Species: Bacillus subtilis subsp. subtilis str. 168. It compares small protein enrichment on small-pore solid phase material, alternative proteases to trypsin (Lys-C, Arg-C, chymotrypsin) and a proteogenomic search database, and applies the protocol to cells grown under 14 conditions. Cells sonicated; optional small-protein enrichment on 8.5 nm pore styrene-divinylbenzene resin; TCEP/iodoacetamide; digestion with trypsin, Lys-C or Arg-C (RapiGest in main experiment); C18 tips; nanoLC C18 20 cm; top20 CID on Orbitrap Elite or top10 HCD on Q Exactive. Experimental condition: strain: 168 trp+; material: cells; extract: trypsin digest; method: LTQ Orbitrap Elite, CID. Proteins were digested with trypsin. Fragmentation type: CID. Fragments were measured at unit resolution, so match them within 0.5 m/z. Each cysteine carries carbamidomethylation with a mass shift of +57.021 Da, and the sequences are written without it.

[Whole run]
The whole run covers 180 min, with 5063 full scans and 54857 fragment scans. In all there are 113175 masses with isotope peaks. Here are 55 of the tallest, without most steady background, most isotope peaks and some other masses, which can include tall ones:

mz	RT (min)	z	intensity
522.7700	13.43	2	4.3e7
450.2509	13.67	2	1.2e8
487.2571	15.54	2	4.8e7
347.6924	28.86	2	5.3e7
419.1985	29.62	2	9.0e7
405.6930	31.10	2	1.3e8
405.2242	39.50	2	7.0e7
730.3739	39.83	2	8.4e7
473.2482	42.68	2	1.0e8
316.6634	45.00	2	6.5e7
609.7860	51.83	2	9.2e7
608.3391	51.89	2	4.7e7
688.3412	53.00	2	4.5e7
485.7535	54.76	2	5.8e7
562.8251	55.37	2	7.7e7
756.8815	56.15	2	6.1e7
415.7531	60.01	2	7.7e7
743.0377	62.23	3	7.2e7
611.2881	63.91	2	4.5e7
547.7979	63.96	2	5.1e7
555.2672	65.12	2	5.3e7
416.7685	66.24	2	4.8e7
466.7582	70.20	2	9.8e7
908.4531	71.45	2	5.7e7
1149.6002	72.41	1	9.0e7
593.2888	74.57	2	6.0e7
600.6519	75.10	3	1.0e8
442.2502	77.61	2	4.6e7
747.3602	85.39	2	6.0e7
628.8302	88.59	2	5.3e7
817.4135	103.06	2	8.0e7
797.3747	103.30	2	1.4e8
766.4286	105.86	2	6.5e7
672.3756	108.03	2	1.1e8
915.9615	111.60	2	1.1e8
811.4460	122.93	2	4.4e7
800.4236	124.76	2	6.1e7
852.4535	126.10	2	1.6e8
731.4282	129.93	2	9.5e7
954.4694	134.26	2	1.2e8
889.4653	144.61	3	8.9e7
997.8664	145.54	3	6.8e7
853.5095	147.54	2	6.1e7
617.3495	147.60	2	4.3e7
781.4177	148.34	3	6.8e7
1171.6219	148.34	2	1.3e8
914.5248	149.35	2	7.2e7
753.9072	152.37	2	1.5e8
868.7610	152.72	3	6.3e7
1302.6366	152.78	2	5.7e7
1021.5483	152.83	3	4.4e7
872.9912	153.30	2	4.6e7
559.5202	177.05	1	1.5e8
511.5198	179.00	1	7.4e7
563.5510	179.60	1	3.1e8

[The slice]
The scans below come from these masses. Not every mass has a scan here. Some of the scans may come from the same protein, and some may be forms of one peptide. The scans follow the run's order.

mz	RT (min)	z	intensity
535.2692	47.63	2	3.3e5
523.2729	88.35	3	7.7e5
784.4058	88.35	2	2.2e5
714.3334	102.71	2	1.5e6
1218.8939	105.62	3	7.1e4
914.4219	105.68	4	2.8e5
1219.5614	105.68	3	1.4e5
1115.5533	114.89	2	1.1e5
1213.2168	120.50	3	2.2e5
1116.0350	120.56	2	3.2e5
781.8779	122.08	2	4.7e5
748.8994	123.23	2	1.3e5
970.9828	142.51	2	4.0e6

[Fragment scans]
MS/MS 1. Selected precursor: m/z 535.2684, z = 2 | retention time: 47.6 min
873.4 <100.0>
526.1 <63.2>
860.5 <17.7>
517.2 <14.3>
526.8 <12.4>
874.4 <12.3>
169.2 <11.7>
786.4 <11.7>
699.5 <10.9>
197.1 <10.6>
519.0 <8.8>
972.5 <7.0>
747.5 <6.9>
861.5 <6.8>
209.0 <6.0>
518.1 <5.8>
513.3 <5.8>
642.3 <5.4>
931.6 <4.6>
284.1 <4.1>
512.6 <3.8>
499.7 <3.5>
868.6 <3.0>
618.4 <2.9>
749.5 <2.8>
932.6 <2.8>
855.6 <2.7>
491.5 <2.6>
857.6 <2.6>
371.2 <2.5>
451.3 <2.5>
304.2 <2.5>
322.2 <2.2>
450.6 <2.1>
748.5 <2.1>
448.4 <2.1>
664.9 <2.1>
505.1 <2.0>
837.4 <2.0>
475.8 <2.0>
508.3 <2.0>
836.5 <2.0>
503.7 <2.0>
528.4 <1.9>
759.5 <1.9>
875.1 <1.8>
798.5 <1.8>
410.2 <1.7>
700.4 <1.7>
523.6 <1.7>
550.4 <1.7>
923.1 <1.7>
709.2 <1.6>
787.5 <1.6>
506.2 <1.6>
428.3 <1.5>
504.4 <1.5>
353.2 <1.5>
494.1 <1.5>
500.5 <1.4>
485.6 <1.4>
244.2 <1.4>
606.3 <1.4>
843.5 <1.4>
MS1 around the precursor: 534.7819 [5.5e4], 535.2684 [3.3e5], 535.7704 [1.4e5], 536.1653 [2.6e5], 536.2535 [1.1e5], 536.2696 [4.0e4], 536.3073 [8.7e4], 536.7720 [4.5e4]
Peptide matches:
- PVSSGGGFFSK, 0.99
Peak annotations:
642.3: y6+
699.5: y7+
786.4: y8+
873.4: y9+
972.5: y10+
197.1: b2+
284.1: b3+
371.2: b4+
855.6: y9-H2O+
169.2: a2+
526.1: precursor-H2O++
700.4: y7+ M+1
787.5: y8+ M+1
874.4: y9+ M+1

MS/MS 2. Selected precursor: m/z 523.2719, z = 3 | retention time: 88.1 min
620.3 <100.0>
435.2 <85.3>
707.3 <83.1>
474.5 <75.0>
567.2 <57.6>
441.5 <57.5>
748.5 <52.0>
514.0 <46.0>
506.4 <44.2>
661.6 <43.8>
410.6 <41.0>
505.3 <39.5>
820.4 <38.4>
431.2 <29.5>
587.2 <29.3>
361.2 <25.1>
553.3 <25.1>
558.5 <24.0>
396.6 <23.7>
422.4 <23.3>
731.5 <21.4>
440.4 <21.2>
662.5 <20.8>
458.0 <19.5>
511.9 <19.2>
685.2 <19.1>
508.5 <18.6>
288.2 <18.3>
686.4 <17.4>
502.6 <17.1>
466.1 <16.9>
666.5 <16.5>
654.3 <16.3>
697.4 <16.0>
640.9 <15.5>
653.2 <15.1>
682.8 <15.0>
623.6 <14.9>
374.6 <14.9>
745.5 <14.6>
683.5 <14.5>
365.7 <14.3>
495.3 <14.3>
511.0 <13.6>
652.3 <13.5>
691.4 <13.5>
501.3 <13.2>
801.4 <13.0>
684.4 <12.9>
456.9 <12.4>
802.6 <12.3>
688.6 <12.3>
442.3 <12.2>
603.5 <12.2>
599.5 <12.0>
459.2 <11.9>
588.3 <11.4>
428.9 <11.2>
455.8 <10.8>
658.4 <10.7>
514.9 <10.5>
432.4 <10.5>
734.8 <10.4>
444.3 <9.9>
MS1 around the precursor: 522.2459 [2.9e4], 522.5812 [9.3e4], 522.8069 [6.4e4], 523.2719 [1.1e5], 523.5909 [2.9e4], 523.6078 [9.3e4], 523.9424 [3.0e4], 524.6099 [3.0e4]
Peptide matches:
- KQDFGMIQNAFIR, 0.99
Peak annotations:
288.2: y2+
435.2: y3+
506.4: y4+
620.3: y5+
748.5: y6+
431.2: y7++
707.3: b6+
820.4: b7+
410.6: b7++
474.5: b8++
567.2: b10++
640.9: b11++
697.4: b12++
501.3: b4-H2O+

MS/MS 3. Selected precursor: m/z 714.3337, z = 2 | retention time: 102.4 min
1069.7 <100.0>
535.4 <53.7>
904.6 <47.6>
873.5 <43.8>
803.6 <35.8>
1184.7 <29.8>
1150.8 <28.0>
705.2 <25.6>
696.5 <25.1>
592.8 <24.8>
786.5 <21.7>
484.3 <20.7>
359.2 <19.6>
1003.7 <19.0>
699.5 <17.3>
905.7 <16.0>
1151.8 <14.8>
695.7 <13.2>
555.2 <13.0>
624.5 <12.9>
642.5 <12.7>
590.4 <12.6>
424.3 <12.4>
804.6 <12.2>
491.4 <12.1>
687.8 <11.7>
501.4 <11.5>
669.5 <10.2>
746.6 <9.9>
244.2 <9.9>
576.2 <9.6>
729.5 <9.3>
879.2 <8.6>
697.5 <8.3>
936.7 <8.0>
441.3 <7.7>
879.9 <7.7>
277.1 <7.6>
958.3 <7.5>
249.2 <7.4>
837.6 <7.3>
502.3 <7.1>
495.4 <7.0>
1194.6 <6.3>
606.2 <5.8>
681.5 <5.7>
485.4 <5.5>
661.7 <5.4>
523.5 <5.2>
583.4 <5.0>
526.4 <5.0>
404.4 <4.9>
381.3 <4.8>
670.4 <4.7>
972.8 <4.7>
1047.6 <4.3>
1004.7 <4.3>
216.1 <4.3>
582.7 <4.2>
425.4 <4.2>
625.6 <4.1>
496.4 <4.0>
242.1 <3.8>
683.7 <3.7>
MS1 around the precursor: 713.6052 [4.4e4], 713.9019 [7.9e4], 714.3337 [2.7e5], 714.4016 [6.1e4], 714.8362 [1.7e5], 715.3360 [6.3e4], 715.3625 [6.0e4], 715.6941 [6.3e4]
Against scan 1, this peptide measures about 358.13 Da heavier. Recurring here: scan 1's y7+, y8+ and y9+. Shifted by that mass: scan 1's b4+ to 729.5 (b7+ here).
Peptide matches:
- GWDPVSSGGGFFSK, 0.99
Peak annotations:
381.3: y3+
699.5: y7+
786.5: y8+
873.5: y9+
1069.7: y11+
535.4: y11++
1184.7: y12+
592.8: y12++
244.2: b2+
359.2: b3+
729.5: b7+
1047.6: b11+
1194.6: b12+
681.5: y7-H2O+
624.5: y6-H2O+ or b6-H2O+
642.5: y6+ or b6+

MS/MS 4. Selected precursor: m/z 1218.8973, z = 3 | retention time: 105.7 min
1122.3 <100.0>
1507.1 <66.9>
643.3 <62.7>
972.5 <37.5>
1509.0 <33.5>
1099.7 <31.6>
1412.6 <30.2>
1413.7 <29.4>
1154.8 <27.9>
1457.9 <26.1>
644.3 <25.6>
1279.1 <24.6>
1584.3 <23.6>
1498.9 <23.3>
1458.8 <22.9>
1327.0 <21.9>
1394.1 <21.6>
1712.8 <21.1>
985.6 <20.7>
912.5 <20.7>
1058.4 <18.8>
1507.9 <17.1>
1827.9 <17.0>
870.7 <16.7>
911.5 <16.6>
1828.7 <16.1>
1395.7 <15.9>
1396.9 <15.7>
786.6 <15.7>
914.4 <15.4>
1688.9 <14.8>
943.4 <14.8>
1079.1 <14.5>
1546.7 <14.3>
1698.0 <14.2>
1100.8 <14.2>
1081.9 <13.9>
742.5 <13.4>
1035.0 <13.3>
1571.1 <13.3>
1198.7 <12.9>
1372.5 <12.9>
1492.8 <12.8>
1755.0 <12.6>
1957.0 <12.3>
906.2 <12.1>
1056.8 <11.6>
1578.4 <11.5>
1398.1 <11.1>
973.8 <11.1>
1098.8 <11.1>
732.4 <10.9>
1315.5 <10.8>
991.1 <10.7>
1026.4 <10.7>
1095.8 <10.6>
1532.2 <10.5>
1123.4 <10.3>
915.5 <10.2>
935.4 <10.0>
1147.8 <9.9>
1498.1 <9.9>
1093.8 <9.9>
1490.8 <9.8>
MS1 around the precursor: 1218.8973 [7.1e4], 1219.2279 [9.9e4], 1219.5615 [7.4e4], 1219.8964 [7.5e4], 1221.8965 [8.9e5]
Peptide matches:
- CGGVQHTGDNLTGDGAGDDEQIMIDLDKVPGNIDK, 0.99
Peak annotations:
643.3: y6+
742.5: y7+
870.7: y8+
985.6: y9+
1098.8: y10+
1457.9: y13+
1571.1: y14+
972.5: y17++
1058.4: y19++
1093.8: y20++
1122.3: y21++
1315.5: y25++
1372.5: y26++
1509.0: y29++
912.5: b9+
1026.4: b10+
1412.6: b14+
1712.8: b18+
914.4: b19++
1957.0: b20+
1099.7: b22++
1279.1: b25++
1507.1: b29++
1755.0: b34++
1395.7: b14-NH3+
1827.9: b19+ or y16+
644.3: y6+ M+1
1396.9: b14-NH3+ M+1
1413.7: b14+ M+1
1458.8: y13+ M+1

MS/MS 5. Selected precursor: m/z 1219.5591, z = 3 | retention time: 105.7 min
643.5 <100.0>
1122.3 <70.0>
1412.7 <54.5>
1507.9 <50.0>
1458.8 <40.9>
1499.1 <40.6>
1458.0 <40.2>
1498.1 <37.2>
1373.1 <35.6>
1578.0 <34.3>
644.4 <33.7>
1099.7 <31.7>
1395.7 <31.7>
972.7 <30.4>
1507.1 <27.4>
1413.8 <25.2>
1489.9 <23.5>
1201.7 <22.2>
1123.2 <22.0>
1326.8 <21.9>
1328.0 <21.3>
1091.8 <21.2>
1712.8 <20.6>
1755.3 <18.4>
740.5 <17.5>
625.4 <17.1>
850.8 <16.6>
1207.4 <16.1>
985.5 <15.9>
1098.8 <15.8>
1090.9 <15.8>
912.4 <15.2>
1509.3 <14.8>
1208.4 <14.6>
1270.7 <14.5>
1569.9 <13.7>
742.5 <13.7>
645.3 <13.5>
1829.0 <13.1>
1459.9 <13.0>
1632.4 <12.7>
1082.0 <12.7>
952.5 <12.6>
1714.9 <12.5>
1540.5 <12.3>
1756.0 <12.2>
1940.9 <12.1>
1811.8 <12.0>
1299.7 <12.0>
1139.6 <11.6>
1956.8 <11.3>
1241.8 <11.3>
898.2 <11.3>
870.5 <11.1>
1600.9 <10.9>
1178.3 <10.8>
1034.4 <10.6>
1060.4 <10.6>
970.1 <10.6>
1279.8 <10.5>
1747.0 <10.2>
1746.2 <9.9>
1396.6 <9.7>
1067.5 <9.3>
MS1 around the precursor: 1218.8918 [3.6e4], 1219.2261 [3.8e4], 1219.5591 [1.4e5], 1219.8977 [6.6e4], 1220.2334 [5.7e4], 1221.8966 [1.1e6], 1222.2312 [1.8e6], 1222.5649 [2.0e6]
Peptide matches:
- CGGVQHTGDNLTGDGAGDDEQ[Deamidated]IMIDLDKVPGNIDK with an M+1 precursor, 0.80
- CGGVQHTGDN[Deamidated]LTGDGAGDDEQIMIDLDKVPGNIDK with an M+1 precursor, 0.05
Peak annotations (best match):
643.5: y6+
742.5: y7+
870.5: y8+
985.5: y9+
1098.8: y10+
1326.8: y12+
850.8: y15++
1829.0: y16+
972.7: y17++
1373.1: y26++
1458.8: y28++
1509.3: y29++
1578.0: y30++
740.5: b7+
912.4: b9+
1139.6: b11+
1412.7: b14+
1712.8: b18+
1956.8: b20+
1279.8: b25++
1755.3: b34++
625.4: y6-H2O+
1395.7: b14-NH3+
970.1: b20-H2O++
1270.7: b25-H2O++
1632.4: b32-H2O++
1458.0: y13+ or b28++
644.4: y6+ M+1
1328.0: y12+ M+1
1396.6: b14-NH3+ M+1
1413.8: b14+ M+1

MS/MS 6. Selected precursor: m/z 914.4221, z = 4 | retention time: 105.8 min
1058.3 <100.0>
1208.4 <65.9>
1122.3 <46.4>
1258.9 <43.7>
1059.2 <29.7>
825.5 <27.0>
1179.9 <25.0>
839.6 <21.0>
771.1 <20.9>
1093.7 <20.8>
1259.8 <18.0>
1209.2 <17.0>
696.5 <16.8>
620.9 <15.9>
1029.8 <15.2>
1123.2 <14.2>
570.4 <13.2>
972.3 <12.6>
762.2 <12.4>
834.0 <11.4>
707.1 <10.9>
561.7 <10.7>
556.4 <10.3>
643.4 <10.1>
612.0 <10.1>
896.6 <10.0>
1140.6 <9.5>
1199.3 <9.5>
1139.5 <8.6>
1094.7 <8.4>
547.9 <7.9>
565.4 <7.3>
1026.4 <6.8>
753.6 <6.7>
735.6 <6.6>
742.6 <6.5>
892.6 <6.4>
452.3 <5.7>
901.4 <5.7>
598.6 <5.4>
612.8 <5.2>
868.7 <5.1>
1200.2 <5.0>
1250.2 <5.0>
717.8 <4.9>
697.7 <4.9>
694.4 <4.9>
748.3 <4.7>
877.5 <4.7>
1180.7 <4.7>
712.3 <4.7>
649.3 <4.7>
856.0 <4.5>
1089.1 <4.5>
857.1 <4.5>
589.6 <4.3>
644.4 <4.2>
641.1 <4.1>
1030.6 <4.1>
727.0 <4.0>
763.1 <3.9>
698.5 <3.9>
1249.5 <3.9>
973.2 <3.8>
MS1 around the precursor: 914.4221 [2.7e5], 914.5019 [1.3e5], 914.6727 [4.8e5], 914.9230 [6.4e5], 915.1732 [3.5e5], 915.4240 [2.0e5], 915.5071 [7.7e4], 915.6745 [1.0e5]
The same neutral mass as scan 4, in a different charge state and at about the same time. Shared peaks include scan 4's b10+, y6+, y17++, y19++, y20++ and y21++.
Peptide matches:
- CGGVQHTGDNLTGDGAGDDEQIMIDLDKVPGNIDK, 0.90
Peak annotations:
643.4: y6+
972.3: y17++
1029.8: y18++
1058.3: y19++
1093.7: y20++
1122.3: y21++
1179.9: y22++
1208.4: y23++
1258.9: y24++
839.6: y24+++
1026.4: b10+
1139.5: b11+
570.4: b11++
620.9: b12++
649.3: b13++
707.1: b14++
771.1: b16++
1199.3: y23-H2O++
644.4: y6+ M+1

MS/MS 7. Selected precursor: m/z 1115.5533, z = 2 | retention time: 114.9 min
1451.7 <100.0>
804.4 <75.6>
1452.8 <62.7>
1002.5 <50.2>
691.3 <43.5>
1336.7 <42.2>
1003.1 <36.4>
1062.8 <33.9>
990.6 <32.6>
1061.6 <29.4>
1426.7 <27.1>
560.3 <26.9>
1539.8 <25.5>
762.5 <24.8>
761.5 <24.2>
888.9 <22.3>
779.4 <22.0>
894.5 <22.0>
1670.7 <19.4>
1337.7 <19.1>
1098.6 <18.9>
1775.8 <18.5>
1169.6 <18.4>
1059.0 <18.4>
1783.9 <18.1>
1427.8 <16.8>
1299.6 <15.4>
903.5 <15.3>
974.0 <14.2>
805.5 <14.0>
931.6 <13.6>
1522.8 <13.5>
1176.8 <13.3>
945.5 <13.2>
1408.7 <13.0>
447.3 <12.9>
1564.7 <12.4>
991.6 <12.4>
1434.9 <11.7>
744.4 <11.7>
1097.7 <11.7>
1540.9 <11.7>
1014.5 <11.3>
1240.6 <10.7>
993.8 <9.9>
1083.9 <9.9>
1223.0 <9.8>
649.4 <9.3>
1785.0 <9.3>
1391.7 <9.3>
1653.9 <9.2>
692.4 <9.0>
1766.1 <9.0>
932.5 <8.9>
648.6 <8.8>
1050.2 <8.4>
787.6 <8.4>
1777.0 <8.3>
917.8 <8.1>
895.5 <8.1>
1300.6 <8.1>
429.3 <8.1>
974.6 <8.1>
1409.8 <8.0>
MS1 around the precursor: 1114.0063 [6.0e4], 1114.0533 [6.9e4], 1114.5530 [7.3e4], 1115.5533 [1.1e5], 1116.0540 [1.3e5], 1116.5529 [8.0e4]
Peptide matches:
- LLGGGGPNIDCDASVLMLENGK, 0.90
Peak annotations:
447.3: y4+
560.3: y5+
691.3: y6+
804.4: y7+
903.5: y8+
990.6: y9+
1061.6: y10+
1336.7: y12+
1451.7: y13+
1564.7: y14+
1775.8: y16+
945.5: y18++
974.0: y19++
1002.5: y20++
1059.0: y21++
779.4: b9+
894.5: b10+
1169.6: b12+
1240.6: b13+
1426.7: b15+
1539.8: b16+
1670.7: b17+
1783.9: b18+
429.3: y4-H2O+
1050.2: y21-H2O++
649.4: b8-NH3+
761.5: b9-H2O+
762.5: b9-NH3+
1408.7: b15-H2O+
1522.8: b16-NH3+
1299.6: a14+
692.4: y6+ M+1
805.5: y7+ M+1
895.5: b10+ M+1
991.6: y9+ M+1
1337.7: y12+ M+1
1427.8: b15+ M+1
1452.8: y13+ M+1
1540.9: b16+ M+1
1777.0: y16+ M+1
1785.0: b18+ M+1

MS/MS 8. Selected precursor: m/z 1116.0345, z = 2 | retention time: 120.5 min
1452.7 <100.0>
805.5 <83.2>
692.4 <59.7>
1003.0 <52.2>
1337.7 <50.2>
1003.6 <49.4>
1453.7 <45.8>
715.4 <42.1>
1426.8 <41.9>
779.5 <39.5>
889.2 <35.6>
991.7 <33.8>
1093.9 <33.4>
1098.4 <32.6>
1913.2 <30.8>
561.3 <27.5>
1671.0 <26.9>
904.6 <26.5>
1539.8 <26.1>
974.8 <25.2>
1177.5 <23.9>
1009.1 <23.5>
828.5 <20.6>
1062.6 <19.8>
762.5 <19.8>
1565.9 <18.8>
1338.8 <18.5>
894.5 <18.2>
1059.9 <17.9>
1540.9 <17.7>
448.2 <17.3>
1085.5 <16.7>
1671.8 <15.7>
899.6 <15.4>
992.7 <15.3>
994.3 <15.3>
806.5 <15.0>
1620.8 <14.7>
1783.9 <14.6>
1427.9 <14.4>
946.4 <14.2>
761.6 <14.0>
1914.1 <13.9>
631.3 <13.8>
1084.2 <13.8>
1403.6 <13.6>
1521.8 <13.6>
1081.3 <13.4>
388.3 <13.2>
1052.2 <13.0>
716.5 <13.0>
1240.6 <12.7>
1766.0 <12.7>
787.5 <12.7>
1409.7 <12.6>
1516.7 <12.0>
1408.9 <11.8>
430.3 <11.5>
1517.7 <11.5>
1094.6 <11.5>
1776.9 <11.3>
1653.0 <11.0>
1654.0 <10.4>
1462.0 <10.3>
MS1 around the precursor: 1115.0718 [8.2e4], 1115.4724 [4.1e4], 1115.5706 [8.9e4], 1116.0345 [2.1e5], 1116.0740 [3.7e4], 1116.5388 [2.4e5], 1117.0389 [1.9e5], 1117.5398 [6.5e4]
Relative to scan 7, the neutral mass is about 0.96 Da heavier. Recurring here: scan 7's b9+, b10+, b13+, b15+, b16+, b17+ and b18+.
Peptide matches:
- LLGGGGPNIDCDASVLMLEN[Deamidated]GK, 0.90
Peak annotations:
448.2: y4+
561.3: y5+
692.4: y6+
805.5: y7+
904.6: y8+
991.7: y9+
1062.6: y10+
1337.7: y12+
1452.7: y13+
1565.9: y14+
1776.9: y16+
889.2: y16++
974.8: y19++
1003.0: y20++
1059.9: y21++
779.5: b9+
894.5: b10+
1240.6: b13+
1426.8: b15+
1539.8: b16+
1671.0: b17+
1783.9: b18+
1913.2: b19+
430.3: y4-H2O+
787.5: y7-H2O+
761.6: b9-H2O+
762.5: b9-NH3+
1409.7: b15-NH3+
1521.8: b16-H2O+
1766.0: b18-H2O+
806.5: y7+ M+1
992.7: y9+ M+1
1338.8: y12+ M+1
1427.9: b15+ M+1
1453.7: y13+ M+1
1540.9: b16+ M+1
1671.8: b17+ M+1
1914.1: b19+ M+1

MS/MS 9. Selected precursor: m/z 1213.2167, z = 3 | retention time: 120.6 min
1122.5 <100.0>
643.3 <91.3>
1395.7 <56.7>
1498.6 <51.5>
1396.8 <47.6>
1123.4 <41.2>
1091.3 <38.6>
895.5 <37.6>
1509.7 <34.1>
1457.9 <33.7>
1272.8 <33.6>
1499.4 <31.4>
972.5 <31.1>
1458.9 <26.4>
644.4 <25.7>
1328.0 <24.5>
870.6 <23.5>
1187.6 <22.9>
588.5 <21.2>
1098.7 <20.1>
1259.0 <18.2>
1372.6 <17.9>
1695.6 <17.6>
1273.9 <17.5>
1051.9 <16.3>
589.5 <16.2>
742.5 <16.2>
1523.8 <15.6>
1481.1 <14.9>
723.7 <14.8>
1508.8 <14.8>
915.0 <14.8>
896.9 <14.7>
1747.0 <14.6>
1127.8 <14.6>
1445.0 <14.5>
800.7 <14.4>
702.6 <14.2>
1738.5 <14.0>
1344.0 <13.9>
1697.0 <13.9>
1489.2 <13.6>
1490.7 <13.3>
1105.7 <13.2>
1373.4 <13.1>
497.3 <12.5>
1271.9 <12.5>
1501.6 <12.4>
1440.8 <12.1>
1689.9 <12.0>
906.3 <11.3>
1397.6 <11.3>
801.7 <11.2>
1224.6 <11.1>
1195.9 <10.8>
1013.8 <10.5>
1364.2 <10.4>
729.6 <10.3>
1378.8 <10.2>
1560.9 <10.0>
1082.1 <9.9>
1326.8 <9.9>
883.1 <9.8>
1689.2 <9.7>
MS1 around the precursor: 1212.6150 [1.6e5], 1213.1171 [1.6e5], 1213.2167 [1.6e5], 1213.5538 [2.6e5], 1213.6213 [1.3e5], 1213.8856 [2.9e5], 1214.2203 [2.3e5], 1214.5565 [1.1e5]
Peptide matches:
- CGGVQ[Ammonia-loss]HTGDNLTGDGAGDDEQIMIDLDKVPGNIDK, 0.35
Peak annotations:
643.3: y6+
742.5: y7+
870.6: y8+
1098.7: y10+
1326.8: y12+
1457.9: y13+
972.5: y17++
1259.0: y24++
1372.6: y26++
1508.8: y29++
895.5: b9+
1395.7: b14+
1523.8: b16+
1695.6: b18+
906.3: b19++
1091.3: b22++
1498.6: b29++
1689.2: b33++
1440.8: y13-NH3+
896.9: b19-H2O++
1082.1: b22-H2O++
1489.2: b29-H2O++
729.6: y13++ or y20+++
1122.5: b11+ or y21++
644.4: y6+ M+1
1396.8: b14+ M+1
1458.9: y13+ M+1

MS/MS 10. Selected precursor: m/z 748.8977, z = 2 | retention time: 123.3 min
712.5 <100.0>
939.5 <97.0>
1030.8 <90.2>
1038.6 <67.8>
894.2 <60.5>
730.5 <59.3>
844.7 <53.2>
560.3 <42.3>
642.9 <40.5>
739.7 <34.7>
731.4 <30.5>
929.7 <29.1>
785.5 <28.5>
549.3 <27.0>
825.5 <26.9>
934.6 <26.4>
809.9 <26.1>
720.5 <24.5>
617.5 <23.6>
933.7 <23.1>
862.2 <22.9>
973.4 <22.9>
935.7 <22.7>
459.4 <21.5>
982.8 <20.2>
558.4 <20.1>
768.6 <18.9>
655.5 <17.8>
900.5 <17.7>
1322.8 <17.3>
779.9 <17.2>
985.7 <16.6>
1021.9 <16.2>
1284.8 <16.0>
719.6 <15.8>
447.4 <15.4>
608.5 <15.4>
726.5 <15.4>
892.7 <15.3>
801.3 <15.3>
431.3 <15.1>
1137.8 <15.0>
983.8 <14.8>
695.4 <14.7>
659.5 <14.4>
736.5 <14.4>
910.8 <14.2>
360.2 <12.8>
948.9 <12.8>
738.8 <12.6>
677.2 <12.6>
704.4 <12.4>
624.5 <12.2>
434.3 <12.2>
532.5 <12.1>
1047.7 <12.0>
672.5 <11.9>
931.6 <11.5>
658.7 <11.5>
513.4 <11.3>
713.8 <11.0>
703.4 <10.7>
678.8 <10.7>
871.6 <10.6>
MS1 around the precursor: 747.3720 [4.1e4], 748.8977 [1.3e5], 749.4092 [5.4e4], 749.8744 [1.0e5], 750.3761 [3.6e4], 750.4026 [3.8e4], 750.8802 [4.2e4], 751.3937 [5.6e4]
Peptide matches:
- LVFVVNIYDCVR, 0.99
Peak annotations:
434.3: y3+
549.3: y4+
712.5: y5+
825.5: y6+
939.5: y7+
1038.6: y8+
1284.8: y10+
642.9: y10++
360.2: b3+
459.4: b4+
558.4: b5+
672.5: b6+
785.5: b7+
1322.8: b11+
560.3: y9-H2O++
655.5: b6-NH3+
768.6: b7-NH3+
931.6: b8-NH3+
431.3: a4+
739.7: precursor-H2O++

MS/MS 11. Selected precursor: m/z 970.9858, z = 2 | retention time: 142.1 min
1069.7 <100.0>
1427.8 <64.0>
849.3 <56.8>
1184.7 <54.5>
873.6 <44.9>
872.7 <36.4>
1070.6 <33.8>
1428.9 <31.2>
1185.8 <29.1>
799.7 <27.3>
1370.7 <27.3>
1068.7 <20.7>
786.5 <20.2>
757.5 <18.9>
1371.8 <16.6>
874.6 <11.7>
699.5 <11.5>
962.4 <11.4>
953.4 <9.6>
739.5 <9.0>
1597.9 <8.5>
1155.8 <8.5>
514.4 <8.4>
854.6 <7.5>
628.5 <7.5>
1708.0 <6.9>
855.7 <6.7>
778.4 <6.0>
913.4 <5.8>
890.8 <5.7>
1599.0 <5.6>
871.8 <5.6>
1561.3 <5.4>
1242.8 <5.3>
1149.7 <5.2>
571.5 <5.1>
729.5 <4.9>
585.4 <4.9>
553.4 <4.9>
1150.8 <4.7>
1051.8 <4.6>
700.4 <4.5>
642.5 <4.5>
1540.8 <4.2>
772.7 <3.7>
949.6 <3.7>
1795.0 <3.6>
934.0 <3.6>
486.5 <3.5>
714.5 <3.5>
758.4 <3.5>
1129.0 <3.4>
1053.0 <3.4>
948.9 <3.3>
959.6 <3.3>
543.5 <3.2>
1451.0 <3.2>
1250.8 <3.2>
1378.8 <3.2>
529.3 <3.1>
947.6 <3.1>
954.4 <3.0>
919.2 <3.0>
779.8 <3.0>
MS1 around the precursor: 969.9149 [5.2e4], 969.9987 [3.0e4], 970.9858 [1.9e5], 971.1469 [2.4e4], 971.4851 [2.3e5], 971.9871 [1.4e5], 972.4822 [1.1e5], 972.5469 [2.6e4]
Relative to scan 3, this peptide measures about 513.30 Da heavier. The peaks in common include scan 3's y7+, y8+, y9+, y11+ and y12+. Moved by the same mass, divided by the ion's charge: that scan's b2+ to 757.5 (b7+ here), b3+ to 872.7 (b8+ here), b7+ to 1242.8 (b12+ here), b12+ to 1708.0 (b17+ here), y12++ to 849.3 (y17++ here).
Peptide matches:
- LMVGLGWDPVSSGGGFFSK, 0.99
Peak annotations:
585.4: y5+
642.5: y6+
699.5: y7+
786.5: y8+
873.6: y9+
1069.7: y11+
1184.7: y12+
1370.7: y13+
1427.8: y14+
714.5: y14++
1540.8: y15+
1597.9: y16+
799.7: y16++
849.3: y17++
514.4: b5+
571.5: b6+
757.5: b7+
872.7: b8+
1068.7: b10+
1155.8: b11+
1242.8: b12+
1708.0: b17+
1795.0: b18+
553.4: b6-H2O+
739.5: b7-H2O+
854.6: b8-H2O+
486.5: a5+
543.5: a6+
729.5: a7+
962.4: precursor-H2O++
700.4: y7+ M+1
758.4: b7+ M+1
874.6: y9+ M+1
1070.6: y11+ M+1
1185.8: y12+ M+1
1371.8: y13+ M+1
1428.9: y14+ M+1
1599.0: y16+ M+1

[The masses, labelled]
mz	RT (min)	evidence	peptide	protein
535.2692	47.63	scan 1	PVSSGGGFFSK	yceC
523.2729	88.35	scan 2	KQDFGMIQNAFIR	yceC
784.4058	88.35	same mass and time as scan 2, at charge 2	KQDFGMIQNAFIR	yceC
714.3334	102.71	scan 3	GWDPVSSGGGFFSK	yceC
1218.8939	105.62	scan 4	CGGVQHTGDNLTGDGAGDDEQIMIDLDKVPGNIDK	yceC
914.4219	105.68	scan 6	CGGVQHTGDNLTGDGAGDDEQIMIDLDKVPGNIDK	yceC
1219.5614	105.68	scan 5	CGGVQHTGDNLTGDGAGDDEQ[Deamidated]IMIDLDKVPGNIDK with an M+1 precursor (uncertain)	yceC
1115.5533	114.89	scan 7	LLGGGGPNIDCDASVLMLENGK	yceC
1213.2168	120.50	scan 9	CGGVQ[Ammonia-loss]HTGDNLTGDGAGDDEQIMIDLDKVPGNIDK (only a guess)	yceC, if the peptide is right
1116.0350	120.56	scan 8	LLGGGGPNIDCDASVLMLEN[Deamidated]GK	yceC
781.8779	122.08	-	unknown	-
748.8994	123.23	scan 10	LVFVVNIYDCVR	yceC
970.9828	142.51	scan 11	LMVGLGWDPVSSGGGFFSK	yceC

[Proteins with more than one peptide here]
- Scans 1, 2, 3, 4, 5, 6, 7, 8, 10 and 11: 7 peptides of Stress response protein SCP2 (yceC, P81100). These scans cover residues 23-63, 80-126 and 128-140 of its 199 residues. Scan 9 may belong here too.